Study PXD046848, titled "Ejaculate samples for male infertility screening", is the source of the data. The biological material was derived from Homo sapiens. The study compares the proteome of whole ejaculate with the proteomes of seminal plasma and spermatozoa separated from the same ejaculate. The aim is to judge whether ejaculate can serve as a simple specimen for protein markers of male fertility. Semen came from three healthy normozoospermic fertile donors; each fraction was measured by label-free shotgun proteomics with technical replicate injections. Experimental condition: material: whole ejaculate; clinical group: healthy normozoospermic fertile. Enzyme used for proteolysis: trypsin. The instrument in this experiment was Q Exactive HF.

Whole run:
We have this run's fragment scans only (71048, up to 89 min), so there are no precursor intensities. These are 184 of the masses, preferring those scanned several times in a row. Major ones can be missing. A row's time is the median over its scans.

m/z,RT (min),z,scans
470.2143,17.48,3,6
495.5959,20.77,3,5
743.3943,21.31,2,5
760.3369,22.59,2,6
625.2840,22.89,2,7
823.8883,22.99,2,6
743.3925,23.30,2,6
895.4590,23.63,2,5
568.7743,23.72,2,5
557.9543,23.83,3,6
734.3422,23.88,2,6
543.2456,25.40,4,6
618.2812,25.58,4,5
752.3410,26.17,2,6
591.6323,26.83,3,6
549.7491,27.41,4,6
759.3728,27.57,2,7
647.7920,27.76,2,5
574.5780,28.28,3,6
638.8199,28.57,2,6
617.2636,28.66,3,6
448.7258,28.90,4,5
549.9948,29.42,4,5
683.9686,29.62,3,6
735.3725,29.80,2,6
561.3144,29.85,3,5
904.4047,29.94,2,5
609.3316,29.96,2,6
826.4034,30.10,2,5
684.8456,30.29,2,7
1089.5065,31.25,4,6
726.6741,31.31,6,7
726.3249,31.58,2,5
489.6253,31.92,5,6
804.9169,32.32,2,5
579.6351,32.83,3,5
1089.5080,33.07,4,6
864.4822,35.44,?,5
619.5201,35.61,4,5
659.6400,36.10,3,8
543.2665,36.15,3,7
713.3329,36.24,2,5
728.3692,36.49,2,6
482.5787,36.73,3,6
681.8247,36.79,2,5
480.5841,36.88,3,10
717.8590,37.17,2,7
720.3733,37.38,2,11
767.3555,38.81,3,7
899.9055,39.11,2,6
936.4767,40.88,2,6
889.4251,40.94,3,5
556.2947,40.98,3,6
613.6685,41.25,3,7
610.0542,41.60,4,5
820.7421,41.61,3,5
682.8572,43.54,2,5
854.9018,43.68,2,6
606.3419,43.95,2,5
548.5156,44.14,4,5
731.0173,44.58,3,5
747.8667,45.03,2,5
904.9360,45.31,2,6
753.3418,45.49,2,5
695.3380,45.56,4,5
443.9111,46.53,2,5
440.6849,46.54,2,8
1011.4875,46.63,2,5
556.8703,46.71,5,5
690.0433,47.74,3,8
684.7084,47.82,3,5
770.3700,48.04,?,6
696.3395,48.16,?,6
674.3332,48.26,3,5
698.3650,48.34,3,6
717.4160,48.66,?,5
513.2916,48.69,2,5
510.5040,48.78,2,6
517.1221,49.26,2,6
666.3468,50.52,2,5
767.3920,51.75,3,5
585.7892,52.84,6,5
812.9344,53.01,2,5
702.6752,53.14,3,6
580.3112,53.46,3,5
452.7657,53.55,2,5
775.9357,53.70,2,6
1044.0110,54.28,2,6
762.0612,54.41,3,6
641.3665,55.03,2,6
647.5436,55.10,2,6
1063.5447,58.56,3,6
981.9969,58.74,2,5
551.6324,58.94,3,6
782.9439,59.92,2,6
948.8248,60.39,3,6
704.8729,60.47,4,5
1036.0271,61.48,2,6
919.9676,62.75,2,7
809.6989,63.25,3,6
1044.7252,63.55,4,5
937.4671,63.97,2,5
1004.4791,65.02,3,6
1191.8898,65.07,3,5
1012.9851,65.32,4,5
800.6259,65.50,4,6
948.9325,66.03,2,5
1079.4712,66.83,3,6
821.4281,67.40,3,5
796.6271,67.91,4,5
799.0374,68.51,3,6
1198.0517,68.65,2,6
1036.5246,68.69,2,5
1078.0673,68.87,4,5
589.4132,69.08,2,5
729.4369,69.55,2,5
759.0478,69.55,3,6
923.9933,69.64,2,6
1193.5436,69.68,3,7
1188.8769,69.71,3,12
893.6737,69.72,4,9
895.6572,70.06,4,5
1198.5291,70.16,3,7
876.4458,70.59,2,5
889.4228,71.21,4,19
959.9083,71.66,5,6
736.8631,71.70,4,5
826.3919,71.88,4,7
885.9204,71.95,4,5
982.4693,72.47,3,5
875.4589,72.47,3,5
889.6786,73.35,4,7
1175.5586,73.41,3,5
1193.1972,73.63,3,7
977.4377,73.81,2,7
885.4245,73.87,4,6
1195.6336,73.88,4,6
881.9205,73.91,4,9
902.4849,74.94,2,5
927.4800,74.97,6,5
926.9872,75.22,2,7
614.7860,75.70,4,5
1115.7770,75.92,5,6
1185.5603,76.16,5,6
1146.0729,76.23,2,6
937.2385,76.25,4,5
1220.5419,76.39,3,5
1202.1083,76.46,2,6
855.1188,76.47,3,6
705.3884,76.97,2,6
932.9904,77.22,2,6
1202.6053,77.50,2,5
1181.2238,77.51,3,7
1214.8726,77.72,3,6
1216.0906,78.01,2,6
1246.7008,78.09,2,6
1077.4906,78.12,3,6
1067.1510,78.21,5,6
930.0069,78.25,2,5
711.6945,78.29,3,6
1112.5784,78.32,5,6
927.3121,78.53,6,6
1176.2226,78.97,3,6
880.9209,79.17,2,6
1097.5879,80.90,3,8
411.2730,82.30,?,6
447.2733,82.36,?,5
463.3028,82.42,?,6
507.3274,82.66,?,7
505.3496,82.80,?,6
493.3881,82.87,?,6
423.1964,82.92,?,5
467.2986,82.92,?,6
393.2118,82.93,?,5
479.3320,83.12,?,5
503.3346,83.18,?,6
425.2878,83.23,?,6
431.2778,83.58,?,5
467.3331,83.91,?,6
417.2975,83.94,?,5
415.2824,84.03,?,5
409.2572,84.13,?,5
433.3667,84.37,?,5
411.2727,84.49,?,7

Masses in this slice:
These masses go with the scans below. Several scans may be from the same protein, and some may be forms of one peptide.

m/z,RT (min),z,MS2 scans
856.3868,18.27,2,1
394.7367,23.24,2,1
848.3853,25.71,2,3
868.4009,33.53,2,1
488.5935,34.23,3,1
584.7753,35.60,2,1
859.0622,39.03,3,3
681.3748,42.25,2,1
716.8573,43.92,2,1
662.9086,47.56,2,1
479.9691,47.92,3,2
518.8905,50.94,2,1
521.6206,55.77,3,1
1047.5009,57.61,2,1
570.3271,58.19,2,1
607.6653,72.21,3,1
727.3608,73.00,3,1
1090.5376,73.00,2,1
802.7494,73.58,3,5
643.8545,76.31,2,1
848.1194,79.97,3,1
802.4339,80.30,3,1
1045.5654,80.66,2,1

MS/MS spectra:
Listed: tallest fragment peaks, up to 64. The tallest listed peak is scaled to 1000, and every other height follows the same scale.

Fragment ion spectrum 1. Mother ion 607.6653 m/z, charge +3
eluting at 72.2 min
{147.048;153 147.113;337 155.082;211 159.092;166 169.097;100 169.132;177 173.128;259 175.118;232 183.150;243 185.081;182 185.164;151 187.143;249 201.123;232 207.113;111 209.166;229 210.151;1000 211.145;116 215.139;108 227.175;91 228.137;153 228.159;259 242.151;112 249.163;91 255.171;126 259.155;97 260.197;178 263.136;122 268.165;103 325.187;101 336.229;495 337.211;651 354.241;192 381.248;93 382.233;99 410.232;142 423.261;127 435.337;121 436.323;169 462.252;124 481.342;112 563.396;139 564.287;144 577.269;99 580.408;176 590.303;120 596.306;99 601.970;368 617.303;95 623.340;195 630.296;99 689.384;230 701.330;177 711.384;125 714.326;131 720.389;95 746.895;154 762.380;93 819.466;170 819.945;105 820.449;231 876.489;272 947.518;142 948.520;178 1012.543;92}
Best hit: VQAFDSLLAGPVAEYLK [99%]
Fragment matches:
147.113  y_1
260.197  y_2
423.261  y_3
623.340  y_5
819.466  y_7
410.232  y_7²⁺
876.489  y_8
947.518  y_9
228.137  b_2
630.296  b_6-H2O

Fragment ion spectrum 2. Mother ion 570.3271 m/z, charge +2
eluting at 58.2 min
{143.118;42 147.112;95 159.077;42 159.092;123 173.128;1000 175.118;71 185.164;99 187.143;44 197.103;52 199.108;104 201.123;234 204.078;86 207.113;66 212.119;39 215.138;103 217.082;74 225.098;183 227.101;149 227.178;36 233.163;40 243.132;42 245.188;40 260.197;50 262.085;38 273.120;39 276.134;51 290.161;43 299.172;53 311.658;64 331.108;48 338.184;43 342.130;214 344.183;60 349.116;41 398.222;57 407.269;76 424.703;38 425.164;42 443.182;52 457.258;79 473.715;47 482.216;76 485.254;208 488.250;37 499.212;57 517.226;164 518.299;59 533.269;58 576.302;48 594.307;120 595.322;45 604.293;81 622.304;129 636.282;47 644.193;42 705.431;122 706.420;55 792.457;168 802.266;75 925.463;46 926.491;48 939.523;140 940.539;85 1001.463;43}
Best hit: SIFSGIQFIK [99%]
Fragment matches:
147.112  y_1
260.197  y_2
407.269  y_3
705.431  y_6
792.457  y_7
939.523  y_8
201.123  b_2
518.299  y_4-NH3
173.128  a_2
299.172  GIQ internal

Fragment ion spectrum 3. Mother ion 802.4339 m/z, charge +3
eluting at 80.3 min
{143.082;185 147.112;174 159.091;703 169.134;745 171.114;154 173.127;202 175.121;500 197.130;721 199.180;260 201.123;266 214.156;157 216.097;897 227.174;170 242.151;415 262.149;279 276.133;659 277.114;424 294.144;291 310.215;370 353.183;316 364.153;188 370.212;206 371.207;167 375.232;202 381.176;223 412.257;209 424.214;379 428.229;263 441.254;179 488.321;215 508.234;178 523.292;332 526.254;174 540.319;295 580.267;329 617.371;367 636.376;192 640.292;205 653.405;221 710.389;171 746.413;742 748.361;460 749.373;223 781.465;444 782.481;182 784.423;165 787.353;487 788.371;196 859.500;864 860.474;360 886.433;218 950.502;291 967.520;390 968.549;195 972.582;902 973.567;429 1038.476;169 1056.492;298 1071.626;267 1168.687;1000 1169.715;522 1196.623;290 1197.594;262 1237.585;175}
Best hit: FPQGLEDVSTYPVLIEELLSR [90%]
Fragment matches:
175.121  y_1
262.149  y_2
375.232  y_3
488.321  y_4
617.371  y_5
746.413  y_6
859.500  y_7
972.582  y_8
1071.626  y_9
1168.687  y_10
787.353  b_7
886.433  b_8
1237.585  b_11
1056.492  b_10-H2O
310.215  PVL internal
640.292  PQGLED internal

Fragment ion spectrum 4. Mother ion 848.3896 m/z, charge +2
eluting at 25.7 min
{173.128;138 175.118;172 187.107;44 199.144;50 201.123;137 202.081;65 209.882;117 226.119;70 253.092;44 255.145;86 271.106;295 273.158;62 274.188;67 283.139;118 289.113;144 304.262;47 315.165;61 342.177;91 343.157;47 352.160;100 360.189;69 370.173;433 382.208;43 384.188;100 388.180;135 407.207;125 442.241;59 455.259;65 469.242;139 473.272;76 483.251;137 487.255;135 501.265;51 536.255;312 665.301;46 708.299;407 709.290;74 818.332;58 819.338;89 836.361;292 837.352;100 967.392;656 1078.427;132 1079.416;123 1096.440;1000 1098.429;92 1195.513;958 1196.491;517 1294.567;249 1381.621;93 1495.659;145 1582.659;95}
Best hit: ISGGSVVEMQGDEMTR [99%]
Fragment matches:
175.118  y_1
407.207  y_3
536.255  y_4
708.299  y_6
836.361  y_7
967.392  y_8
1096.440  y_9
1195.513  y_10
1294.567  y_11
1381.621  y_12
1495.659  y_14
1582.659  y_15
201.123  b_2
315.165  b_4
501.265  b_6
818.332  y_7-H2O
819.338  y_7-NH3
1078.427  y_9-H2O
1079.416  y_9-NH3
384.188  b_5-H2O
483.251  b_6-H2O
173.128  a_2
473.272  a_6
187.107  SV internal
199.144  VV internal
202.081  SGG internal
289.113  SGGS internal

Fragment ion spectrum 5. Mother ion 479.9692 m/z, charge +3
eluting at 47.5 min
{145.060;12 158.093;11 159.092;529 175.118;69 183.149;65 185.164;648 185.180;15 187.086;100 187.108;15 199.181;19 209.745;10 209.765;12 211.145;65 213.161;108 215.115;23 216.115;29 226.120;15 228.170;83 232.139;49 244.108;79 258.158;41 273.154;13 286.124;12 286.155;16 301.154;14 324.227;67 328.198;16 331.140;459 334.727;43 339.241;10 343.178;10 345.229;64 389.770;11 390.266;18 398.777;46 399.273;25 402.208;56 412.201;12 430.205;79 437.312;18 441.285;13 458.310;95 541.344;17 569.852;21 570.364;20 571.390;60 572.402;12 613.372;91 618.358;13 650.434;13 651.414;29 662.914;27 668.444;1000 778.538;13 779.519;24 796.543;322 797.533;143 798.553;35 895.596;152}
Best hit: LVSGWVKPIIIGR [99%]
Fragment matches:
175.118  y_1
232.139  y_2
345.229  y_3
458.310  y_4
571.390  y_5
668.444  y_6
334.727  y_6²⁺
796.543  y_7
398.777  y_7²⁺
895.596  y_8
541.344  y_9²⁺
569.852  y_10²⁺
613.372  y_11²⁺
662.914  y_12²⁺
213.161  b_2
158.093  y_1-NH3
215.115  y_2-NH3
328.198  y_3-NH3
441.285  y_4-NH3
651.414  y_6-NH3
779.519  y_7-NH3
390.266  y_7-NH3²⁺
185.164  a_2
145.060  SG internal
183.149  PI-CO internal
187.108  VS internal
211.145  PI internal
228.170  VK internal
244.108  GW internal
258.158  WV-CO internal
286.155  WV internal
324.227  PII internal
331.140  SGW internal
339.241  KPI internal
343.178  GWV internal
430.205  VSGW internal
437.312  PIII internal
159.092  immonium W

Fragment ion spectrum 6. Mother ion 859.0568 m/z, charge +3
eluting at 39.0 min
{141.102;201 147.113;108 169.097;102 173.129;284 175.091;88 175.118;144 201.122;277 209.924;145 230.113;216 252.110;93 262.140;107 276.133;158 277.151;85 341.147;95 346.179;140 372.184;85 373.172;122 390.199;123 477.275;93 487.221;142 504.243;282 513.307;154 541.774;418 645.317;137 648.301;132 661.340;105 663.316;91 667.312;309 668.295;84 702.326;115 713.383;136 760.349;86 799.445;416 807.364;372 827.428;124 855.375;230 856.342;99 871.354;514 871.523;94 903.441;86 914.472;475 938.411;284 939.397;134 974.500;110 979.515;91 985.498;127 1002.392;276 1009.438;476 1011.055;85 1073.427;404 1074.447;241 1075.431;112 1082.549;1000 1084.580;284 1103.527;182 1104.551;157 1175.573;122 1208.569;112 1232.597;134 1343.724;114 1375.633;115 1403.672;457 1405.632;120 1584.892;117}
Best hit: VTYLVHNFEEGGGVAMGM(ox)YNQDK [70%]; or VTYLVHNFEEGGGVAM(ox)GMYNQDK [25%]
Localization is not certain.
Fragment matches, assuming the first:
147.113  y_1
262.140  y_2
390.199  y_3
504.243  y_4
667.312  y_5
871.354  y_7
1002.392  y_8
1073.427  y_9
201.122  b_2
477.275  b_4
827.428  b_7
974.500  b_8
1232.597  b_10
645.317  b_11²⁺
1403.672  b_13
702.326  b_13²⁺
372.184  y_3-H2O
373.172  y_3-NH3
487.221  y_4-NH3
807.364  y_7-CH4SO
1009.438  y_9-CH4SO
346.179  b_3-H2O
173.129  a_2
799.445  a_7

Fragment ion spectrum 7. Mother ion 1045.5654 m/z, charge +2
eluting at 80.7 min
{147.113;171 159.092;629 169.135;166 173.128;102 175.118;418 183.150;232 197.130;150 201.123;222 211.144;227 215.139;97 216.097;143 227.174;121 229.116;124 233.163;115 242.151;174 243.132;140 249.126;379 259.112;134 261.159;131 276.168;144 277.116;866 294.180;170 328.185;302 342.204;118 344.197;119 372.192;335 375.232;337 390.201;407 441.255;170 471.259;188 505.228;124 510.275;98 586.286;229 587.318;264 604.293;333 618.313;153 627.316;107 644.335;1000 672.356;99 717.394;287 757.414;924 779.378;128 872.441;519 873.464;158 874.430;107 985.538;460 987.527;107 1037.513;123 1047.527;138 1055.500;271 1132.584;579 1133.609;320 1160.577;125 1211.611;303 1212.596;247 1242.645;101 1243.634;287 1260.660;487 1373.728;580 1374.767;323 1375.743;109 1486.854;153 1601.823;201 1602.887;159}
Best hit: EFIVDILQFLDIGPDVTR [99%]
Fragment matches:
175.118  y_1
276.168  y_2
375.232  y_3
587.318  y_5
644.335  y_6
757.414  y_7
872.441  y_8
985.538  y_9
1132.584  y_10
1260.660  y_11
1373.728  y_12
1486.854  y_13
1601.823  y_14
277.116  b_2
390.201  b_3
604.293  b_5
717.394  b_6
627.316  y_6-NH3
1242.645  y_11-H2O
1243.634  y_11-NH3
259.112  b_2-H2O
372.192  b_3-H2O
471.259  b_4-H2O
586.286  b_5-H2O
249.126  a_2
173.128  VT-CO internal
201.123  VT internal
227.174  IL internal
229.116  DI internal
233.163  FI-CO internal
242.151  LQ internal
261.159  FI internal
328.185  IVD internal

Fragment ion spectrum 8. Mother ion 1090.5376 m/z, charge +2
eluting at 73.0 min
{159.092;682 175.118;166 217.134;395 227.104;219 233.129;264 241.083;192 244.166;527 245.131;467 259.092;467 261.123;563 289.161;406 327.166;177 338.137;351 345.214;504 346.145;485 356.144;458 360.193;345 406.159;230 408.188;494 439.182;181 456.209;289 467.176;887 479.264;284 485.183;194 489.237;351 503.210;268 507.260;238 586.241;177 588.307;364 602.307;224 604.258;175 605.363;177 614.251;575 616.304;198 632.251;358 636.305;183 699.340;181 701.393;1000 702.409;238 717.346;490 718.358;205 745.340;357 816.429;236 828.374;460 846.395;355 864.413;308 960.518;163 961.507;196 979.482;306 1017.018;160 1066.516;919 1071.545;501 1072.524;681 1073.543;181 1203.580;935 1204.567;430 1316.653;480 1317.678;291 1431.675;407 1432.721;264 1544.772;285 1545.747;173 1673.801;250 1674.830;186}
Best hit: FPYVELDLHSYDLGIENR [99%]
Fragment matches:
175.118  y_1
289.161  y_2
588.307  y_5
701.393  y_6
816.429  y_7
979.482  y_8
1066.516  y_9
1203.580  y_10
1316.653  y_11
1431.675  y_12
1544.772  y_13
1673.801  y_14
1017.018  y_17²⁺
245.131  b_2
408.188  b_3
507.260  b_4
636.305  b_5
864.413  b_7
846.395  b_7-H2O
217.134  a_2
479.264  a_4
360.193  PYV internal
489.237  PYVE internal
717.346  PYVELD internal

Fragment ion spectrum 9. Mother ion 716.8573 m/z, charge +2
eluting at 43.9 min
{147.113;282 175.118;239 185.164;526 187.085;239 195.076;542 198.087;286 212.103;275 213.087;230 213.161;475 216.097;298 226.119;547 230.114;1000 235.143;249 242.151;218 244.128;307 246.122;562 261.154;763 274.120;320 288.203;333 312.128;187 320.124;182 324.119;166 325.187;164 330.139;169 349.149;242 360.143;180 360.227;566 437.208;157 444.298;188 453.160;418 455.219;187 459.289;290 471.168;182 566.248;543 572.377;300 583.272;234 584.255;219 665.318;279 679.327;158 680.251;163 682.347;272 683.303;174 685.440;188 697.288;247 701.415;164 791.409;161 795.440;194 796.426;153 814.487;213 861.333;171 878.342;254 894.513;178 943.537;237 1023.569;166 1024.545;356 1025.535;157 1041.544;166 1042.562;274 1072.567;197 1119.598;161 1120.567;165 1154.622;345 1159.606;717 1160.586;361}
Best hit: SWSEEELQGVLR [99%]
Fragment matches:
175.118  y_1
288.203  y_2
444.298  y_4
685.440  y_6
814.487  y_7
943.537  y_8
1072.567  y_9
1159.606  y_10
274.120  b_2
246.122  a_2

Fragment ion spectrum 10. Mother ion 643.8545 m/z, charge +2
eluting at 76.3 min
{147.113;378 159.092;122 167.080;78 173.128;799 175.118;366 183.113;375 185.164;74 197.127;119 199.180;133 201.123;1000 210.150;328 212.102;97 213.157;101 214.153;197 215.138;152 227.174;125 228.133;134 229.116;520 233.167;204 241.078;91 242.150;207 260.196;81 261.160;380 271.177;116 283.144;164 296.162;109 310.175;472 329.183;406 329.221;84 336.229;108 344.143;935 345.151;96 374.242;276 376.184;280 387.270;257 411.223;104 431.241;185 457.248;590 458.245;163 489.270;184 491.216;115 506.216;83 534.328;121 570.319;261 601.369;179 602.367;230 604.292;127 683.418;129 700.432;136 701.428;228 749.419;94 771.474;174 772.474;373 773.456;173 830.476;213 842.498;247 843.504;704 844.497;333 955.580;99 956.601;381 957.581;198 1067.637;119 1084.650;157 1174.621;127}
Best hit: LDDLFLIFYK [99%]
Fragment matches:
147.113  y_1
310.175  y_2
457.248  y_3
570.319  y_4
683.418  y_5
229.116  b_2
344.143  b_3
604.292  b_5
830.476  b_7
201.123  a_2
374.242  LFL internal
376.184  DLF internal
489.270  DLFL internal
Another precursor seems to contribute: TVQIAAVVDVIR, charge 2, m/z 642.39; its peaks: y_1 175.118, b_3 329.183, y_3 387.270, y_5 601.369, y_6 700.432, y_7 771.474

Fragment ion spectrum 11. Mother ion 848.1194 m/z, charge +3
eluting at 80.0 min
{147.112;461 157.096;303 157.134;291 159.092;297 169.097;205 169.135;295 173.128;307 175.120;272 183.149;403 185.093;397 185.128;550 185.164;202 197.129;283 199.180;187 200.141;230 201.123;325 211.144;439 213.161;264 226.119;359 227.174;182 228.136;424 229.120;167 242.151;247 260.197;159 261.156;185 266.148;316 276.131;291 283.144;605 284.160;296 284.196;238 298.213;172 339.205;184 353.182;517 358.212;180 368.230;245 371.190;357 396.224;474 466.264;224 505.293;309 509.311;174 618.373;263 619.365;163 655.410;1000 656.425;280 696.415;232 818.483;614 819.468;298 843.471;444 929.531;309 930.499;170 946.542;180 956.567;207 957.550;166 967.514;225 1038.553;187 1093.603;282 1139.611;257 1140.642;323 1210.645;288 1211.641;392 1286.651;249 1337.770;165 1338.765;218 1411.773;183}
Best hit: IPQPLFFINSEYFQYPANIIK [99%]
Fragment matches:
147.112  y_1
260.197  y_2
655.410  y_6
818.483  y_7
946.542  y_8
1093.603  y_9
211.144  b_2
339.205  b_3
696.415  b_6
843.471  b_7
956.567  b_8
1139.611  b_10-H2O
183.149  a_2
358.212  PLF internal
396.224  PANI internal
509.311  PANII internal

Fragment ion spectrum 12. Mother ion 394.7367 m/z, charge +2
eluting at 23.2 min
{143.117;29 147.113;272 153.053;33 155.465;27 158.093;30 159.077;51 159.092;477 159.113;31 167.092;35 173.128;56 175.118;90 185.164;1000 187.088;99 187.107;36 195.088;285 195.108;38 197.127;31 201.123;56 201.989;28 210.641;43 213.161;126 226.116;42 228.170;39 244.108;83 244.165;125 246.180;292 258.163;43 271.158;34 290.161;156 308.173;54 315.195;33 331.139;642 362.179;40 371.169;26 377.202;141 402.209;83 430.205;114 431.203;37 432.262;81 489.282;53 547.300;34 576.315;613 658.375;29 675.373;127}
Best hit: LVSGWVK [99%]
Fragment matches:
147.113  y_1
246.180  y_2
432.262  y_3
489.282  y_4
576.315  y_5
675.373  y_6
213.161  b_2
228.170  y_2-H2O
185.164  a_2
159.113  VS-CO internal
187.107  VS internal
244.108  GW internal
331.139  SGW internal
159.092  immonium W

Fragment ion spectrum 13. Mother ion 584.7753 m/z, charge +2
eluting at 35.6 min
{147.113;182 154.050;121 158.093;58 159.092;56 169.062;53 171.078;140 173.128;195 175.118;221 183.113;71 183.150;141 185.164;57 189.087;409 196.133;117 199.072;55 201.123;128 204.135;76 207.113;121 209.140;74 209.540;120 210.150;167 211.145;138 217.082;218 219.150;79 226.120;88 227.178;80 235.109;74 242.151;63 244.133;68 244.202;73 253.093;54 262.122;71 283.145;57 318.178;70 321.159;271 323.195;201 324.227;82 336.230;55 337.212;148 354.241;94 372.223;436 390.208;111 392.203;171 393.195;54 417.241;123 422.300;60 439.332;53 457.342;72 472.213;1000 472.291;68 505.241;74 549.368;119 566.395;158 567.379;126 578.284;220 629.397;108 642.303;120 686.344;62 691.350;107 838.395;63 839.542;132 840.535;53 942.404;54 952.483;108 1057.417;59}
Best hit: SEGGFIWAC(pam)K [90%]
Fragment matches:
147.113  y_1
321.159  y_2
392.203  y_3
578.284  y_4
691.350  y_5
952.483  y_8
217.082  b_2
199.072  b_2-H2O
189.087  a_2
159.092  immonium W

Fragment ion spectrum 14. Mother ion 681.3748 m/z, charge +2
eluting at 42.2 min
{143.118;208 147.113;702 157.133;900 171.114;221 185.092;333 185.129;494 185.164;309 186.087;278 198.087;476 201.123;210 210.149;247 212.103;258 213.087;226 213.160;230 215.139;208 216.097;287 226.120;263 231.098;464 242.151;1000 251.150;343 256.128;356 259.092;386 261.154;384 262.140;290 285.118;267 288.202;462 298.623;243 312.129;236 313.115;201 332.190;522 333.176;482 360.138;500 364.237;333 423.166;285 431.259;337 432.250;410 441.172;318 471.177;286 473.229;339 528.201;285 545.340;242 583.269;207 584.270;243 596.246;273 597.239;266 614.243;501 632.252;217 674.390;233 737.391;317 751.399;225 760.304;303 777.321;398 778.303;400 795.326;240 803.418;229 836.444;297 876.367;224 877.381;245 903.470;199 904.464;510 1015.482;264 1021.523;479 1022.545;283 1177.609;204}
Best hit: AIGVGQVDFNTLK [99%]
Fragment matches:
147.113  y_1
737.391  y_6
836.444  y_7
1021.523  y_9
1177.609  y_11
185.129  b_2
242.151  b_3
157.133  a_2

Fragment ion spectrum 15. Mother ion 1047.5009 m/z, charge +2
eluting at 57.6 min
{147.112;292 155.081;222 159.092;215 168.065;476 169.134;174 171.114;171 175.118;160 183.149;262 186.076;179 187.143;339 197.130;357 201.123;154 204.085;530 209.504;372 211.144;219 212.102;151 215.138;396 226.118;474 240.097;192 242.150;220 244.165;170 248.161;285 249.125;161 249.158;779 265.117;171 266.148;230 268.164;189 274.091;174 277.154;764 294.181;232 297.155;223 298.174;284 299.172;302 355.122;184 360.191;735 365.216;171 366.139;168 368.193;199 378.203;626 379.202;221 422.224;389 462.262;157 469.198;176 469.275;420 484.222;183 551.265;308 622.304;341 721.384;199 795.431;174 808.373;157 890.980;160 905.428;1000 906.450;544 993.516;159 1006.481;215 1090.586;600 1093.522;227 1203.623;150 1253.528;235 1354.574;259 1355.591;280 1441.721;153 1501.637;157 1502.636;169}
Best hit: YLTLTFTC(cam)STPWAESSTK picked at isotope +1 [99%]
Fragment matches:
147.112  y_1
248.161  y_2
422.224  y_4
551.265  y_5
622.304  y_6
808.373  y_7
905.428  y_8
1006.481  y_9
1093.522  y_10
1253.528  y_11
1354.574  y_12
1501.637  y_13
277.154  b_2
378.203  b_3
360.191  b_3-H2O
721.384  b_6-H2O
249.158  a_2
159.092  immonium W
1502.636  y_13 iso1

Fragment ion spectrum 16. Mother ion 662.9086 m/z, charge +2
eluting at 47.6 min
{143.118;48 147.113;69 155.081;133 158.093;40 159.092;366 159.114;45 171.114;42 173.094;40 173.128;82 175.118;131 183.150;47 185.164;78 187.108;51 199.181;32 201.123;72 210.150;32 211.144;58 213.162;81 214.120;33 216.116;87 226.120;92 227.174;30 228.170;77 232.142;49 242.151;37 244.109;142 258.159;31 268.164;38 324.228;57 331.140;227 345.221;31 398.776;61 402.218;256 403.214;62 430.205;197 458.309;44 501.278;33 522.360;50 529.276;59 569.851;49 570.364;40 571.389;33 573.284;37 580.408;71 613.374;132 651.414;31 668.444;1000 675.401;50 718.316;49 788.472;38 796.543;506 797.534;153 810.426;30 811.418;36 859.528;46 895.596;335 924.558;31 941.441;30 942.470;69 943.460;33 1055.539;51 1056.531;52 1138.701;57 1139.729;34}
Compared with scan 5, the neutral mass is about 113.08 Da lighter. Recurring here: scan 5's y_4, y_5, y_6, y_7, y_7²⁺, y_8, y_10²⁺ and y_11²⁺.
Best hit: VSGWVKPIIIGR [99%]
Fragment matches:
175.118  y_1
232.142  y_2
345.221  y_3
458.309  y_4
571.389  y_5
668.444  y_6
796.543  y_7
398.776  y_7²⁺
895.596  y_8
1138.701  y_10
569.851  y_10²⁺
613.374  y_11²⁺
187.108  b_2
430.205  b_4
529.276  b_5
158.093  y_1-NH3
651.414  y_6-NH3
226.120  b_3-H2O
159.114  a_2
501.278  a_5
143.118  IG-CO internal
171.114  IG internal
183.150  PI-CO internal
199.181  II-CO internal
211.144  PI internal
227.174  II internal
228.170  VK internal
244.109  GW internal
324.228  PII internal
331.140  SGW internal
159.092  immonium W

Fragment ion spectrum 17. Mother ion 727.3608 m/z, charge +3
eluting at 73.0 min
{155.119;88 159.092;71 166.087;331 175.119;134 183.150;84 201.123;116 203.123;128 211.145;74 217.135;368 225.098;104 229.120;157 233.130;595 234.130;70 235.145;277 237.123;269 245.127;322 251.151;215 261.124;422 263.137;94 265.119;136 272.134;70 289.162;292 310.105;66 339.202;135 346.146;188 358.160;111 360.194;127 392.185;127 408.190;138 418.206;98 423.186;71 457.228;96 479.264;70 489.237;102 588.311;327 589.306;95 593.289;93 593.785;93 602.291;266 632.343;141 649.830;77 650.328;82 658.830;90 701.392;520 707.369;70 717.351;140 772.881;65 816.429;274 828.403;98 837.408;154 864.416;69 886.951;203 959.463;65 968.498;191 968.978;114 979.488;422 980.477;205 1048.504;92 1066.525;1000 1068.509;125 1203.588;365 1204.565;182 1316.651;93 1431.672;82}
Same neutral mass as scan 8, in a different charge state and at about the same time. The peaks in common include that scan's y_5, y_6, y_7, y_8, y_9, y_10, y_11 and y_12.
Best hit: FPYVELDLHSYDLGIENR [99%]
Fragment matches:
175.119  y_1
289.162  y_2
418.206  y_3
588.311  y_5
701.392  y_6
816.429  y_7
979.488  y_8
1066.525  y_9
1203.588  y_10
602.291  y_10²⁺
1316.651  y_11
658.830  y_11²⁺
1431.672  y_12
772.881  y_13²⁺
837.408  y_14²⁺
886.951  y_15²⁺
245.127  b_2
408.190  b_3
864.416  b_7
272.134  y_2-NH3
1048.504  y_9-H2O
593.289  y_10-H2O²⁺
593.785  y_10-NH3²⁺
649.830  y_11-H2O²⁺
650.328  y_11-NH3²⁺
828.403  y_14-H2O²⁺
959.463  y_16-H2O²⁺
217.135  a_2
201.123  VE-CO internal
225.098  HS internal
229.120  VE internal
233.130  PY-CO internal
235.145  YV-CO internal
251.151  LH internal
261.124  PY internal
263.137  YV internal
358.160  ELD internal
360.194  PYV internal
392.185  YVE internal
457.228  VELD internal
479.264  LDLH internal
489.237  PYVE internal

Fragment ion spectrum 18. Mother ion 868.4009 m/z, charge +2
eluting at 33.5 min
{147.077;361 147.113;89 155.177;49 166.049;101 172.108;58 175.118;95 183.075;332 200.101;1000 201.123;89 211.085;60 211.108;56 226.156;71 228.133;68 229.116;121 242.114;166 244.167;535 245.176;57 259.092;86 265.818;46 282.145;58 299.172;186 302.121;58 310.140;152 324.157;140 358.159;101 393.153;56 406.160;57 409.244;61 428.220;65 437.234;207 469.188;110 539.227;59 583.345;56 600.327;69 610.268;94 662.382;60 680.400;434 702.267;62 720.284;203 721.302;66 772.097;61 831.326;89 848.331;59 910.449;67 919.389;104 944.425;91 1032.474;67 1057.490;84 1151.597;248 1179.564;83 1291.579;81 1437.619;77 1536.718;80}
Best hit: AQVEEFLAQHGSEYQ [99%]
Fragment matches:
147.077  y_1
310.140  y_2
720.284  y_6
919.389  y_8
1032.474  y_9
1179.564  y_10
1437.619  y_12
1536.718  y_13
200.101  b_2
299.172  b_3
428.220  b_4
831.326  y_7-NH3
1291.579  y_11-NH3
183.075  b_2-NH3
282.145  b_3-NH3
172.108  a_2
201.123  VE-CO internal
211.108  VE-H2O internal
228.133  QV internal
229.116  VE internal
259.092  EE internal
358.159  VEE internal
406.160  EEF internal

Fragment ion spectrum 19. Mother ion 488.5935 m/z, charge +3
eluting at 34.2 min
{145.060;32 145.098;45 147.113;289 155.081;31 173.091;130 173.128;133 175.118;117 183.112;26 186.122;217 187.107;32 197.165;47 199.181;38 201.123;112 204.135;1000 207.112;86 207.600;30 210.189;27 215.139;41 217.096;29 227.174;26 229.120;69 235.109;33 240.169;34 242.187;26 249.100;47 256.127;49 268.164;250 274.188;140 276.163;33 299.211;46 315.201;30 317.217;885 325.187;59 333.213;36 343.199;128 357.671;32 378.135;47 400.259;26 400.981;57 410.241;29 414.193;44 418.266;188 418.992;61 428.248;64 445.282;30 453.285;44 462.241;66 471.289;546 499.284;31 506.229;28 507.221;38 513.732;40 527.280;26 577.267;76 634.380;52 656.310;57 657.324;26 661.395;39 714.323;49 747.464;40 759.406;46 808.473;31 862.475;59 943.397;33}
Best hit: RPC(cam)LEFSQLSVK [90%]
Fragment matches:
147.113  y_1
333.213  y_3
661.395  y_6
414.193  b_3
207.600  b_3²⁺
527.280  b_4
656.310  b_5
315.201  y_3-H2O
215.139  y_4-NH3²⁺
499.284  a_4

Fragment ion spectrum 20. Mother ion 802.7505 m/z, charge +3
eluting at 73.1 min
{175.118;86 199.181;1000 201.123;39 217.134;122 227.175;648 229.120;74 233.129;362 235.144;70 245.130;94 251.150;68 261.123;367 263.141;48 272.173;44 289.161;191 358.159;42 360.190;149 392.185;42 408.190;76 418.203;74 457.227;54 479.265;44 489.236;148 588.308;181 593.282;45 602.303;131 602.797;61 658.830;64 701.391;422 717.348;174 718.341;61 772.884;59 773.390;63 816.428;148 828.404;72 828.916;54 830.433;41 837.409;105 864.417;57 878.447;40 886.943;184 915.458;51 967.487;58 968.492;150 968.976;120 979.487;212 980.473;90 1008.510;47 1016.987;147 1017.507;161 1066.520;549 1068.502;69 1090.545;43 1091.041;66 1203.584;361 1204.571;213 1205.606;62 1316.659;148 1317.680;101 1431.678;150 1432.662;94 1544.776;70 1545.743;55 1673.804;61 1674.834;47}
Relative to scan 8, the neutral mass is about 226.17 Da heavier. Shared peaks include scan 8's y_7, y_8, y_9, y_10, y_11, y_12, y_13 and y_14.
Best hit: LIFPYVELDLHSYDLGIENR [99%]
Fragment matches:
175.118  y_1
289.161  y_2
418.203  y_3
588.308  y_5
701.391  y_6
816.428  y_7
979.487  y_8
1066.520  y_9
1203.584  y_10
1316.659  y_11
658.830  y_11²⁺
1431.678  y_12
1544.776  y_13
772.884  y_13²⁺
1673.804  y_14
837.409  y_14²⁺
886.943  y_15²⁺
1016.987  y_17²⁺
1090.545  y_18²⁺
227.175  b_2
593.282  y_10-H2O²⁺
828.404  y_14-H2O²⁺
199.181  a_2
217.134  FP-CO internal
233.129  PY-CO internal
245.130  FP internal
251.150  LH internal
261.123  PY internal
358.159  ELD internal
360.190  PYV internal
408.190  FPY internal
457.227  VELD internal
489.236  PYVE internal
717.348  PYVELD internal
773.390  y_13²⁺ iso1
1091.041  y_18²⁺ iso1

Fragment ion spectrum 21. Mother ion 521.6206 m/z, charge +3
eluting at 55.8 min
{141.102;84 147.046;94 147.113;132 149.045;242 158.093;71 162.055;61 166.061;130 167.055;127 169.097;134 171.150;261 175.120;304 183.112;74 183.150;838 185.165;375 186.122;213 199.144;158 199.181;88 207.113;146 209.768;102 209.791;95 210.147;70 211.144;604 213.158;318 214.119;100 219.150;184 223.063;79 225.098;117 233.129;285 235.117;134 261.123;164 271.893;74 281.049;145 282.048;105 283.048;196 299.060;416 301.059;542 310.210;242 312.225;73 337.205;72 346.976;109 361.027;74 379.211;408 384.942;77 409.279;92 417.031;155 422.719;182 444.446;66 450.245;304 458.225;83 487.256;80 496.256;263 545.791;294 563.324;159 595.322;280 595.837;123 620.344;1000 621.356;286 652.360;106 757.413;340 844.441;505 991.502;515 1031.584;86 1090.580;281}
Best hit: YPLVVFSHGLGAFR [99%]
Fragment matches:
175.120  y_1
450.245  y_4
563.324  y_5
620.344  y_6
757.413  y_7
379.211  y_7²⁺
844.441  y_8
422.719  y_8²⁺
991.502  y_9
496.256  y_9²⁺
1090.580  y_10
545.791  y_10²⁺
595.322  y_11²⁺
261.123  b_2
158.093  y_1-NH3
487.256  y_9-H2O²⁺
233.129  a_2
171.150  VV-CO internal
183.150  PL-CO internal
185.165  LV-CO internal
199.144  VV internal
211.144  PL internal
213.158  LV internal
225.098  SH internal
310.210  PLV internal
312.225  LVV internal
409.279  PLVV internal

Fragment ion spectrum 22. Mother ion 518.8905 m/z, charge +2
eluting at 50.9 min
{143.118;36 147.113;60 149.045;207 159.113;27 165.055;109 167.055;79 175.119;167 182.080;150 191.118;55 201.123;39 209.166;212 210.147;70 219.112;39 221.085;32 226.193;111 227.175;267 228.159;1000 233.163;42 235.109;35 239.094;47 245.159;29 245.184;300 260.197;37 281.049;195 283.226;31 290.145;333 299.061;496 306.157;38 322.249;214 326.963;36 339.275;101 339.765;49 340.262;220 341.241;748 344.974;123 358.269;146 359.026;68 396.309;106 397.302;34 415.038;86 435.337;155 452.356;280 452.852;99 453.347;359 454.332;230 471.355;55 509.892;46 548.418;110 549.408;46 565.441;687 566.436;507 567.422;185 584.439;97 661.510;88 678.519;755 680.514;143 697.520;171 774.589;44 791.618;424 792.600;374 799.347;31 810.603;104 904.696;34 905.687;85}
Best hit: LLLLLLLLL [10%]; or LLILILLLL [10%]; or LILILLLLL [10%]; or LLLLLLLLI [10%]
I/L variants: identical fragment masses.
Fragment matches, assuming the first:
245.184  y_2
358.269  y_3
471.355  y_4
584.439  y_5
697.520  y_6
810.603  y_7
227.175  b_2
340.262  b_3
453.347  b_4
566.436  b_5
792.600  b_7
905.687  b_8
209.166  b_2-H2O
322.249  b_3-H2O
435.337  b_4-H2O
548.418  b_5-H2O
661.510  b_6-H2O
774.589  b_7-H2O
509.892  parent-H2O²⁺

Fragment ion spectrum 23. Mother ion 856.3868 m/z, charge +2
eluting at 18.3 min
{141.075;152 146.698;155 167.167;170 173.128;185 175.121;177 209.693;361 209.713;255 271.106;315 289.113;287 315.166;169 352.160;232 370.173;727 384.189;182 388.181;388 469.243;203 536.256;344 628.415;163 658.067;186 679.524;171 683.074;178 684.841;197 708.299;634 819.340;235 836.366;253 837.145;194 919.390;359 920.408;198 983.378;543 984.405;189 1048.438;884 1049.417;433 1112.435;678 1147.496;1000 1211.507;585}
Compared with scan 4, the neutral mass is about 15.99 Da heavier. The peaks in common include scan 4's b_4, y_1, y_4, y_6 and y_7. Moved by the same mass: scan 4's y_8 to 983.378, y_9 to 1112.435, y_10 to 1211.507.
Best hit: ISGGSVVEM(ox)QGDEMTR [99%]
Fragment matches:
175.121  y_1
536.256  y_4
708.299  y_6
836.366  y_7
983.378  y_8
1112.435  y_9
1211.507  y_10
315.166  b_4
819.340  y_7-NH3
919.390  y_8-CH4SO
1048.438  y_9-CH4SO
384.189  b_5-H2O
173.128  a_2
289.113  SGGS internal

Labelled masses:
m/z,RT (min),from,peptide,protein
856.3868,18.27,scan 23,ISGGSVVEM(ox)QGDEMTR,IDH1
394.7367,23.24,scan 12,LVSGWVK,IDH1
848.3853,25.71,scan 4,ISGGSVVEMQGDEMTR,IDH1
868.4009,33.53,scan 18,AQVEEFLAQHGSEYQ,PLOD1
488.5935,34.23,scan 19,RPC(cam)LEFSQLSVK,LIPI
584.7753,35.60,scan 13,SEGGFIWAC(pam)K,IDH1
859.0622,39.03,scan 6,VTYLVHNFEEGGGVAMGM(ox)YNQDK (site uncertain),IDH1
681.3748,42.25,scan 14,AIGVGQVDFNTLK,MATN2
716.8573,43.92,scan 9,SWSEEELQGVLR,DPEP3
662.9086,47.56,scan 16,VSGWVKPIIIGR,IDH1
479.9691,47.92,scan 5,LVSGWVKPIIIGR,IDH1
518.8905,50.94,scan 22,LLLLLLLLL (only a guess),"DPEP3 (or a close relative), if the peptide is right"
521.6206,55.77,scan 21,YPLVVFSHGLGAFR,PLA2G7
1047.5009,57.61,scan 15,YLTLTFTC(cam)STPWAESSTK picked at isotope +1,DPEP3
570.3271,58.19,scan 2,SIFSGIQFIK,LIPI
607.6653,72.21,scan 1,VQAFDSLLAGPVAEYLK,CAP1
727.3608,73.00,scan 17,FPYVELDLHSYDLGIENR,IDH1
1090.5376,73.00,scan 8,FPYVELDLHSYDLGIENR,IDH1
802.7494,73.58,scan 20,LIFPYVELDLHSYDLGIENR,IDH1
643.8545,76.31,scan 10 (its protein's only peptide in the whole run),LDDLFLIFYK,PPEF1 (rests on one peptide)
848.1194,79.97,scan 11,IPQPLFFINSEYFQYPANIIK,PLA2G7
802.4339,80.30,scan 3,FPQGLEDVSTYPVLIEELLSR,DPEP3 (or a close relative)
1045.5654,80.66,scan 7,EFIVDILQFLDIGPDVTR,MATN2

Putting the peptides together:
- Scans 2 and 19: 2 peptides of Lipase member I (LIPI, Q6XZB0). These scans cover residues 19-30 and 241-250 of its 460 residues.
- Scans 3, 9 and 15: 3 peptides of Dipeptidase 3 (DPEP3, Q9H4B8). These scans cover residues 218-235 and 366-398 of its 488 residues. 1 of the peptides could also come from a close relative. Scan 22 may belong here too.
- Scans 4, 5, 6, 8, 12, 13, 16, 17, 20 and 23: 8 peptides of Isocitrate dehydrogenase [NADP] cytoplasmic (IDH1, O75874). These scans cover residues 5-20, 30-49, 120-132, 165-187 and 261-270 of its 414 residues.
- Scans 7 and 14: 2 peptides of Matrilin-2 (MATN2, O00339). These scans cover residues 78-95 and 193-205 of its 956 residues.
- Scans 11 and 21: 2 peptides of Platelet-activating factor acetylhydrolase (PLA2G7, Q13093). These scans cover residues 144-157 and 310-330 of its 441 residues.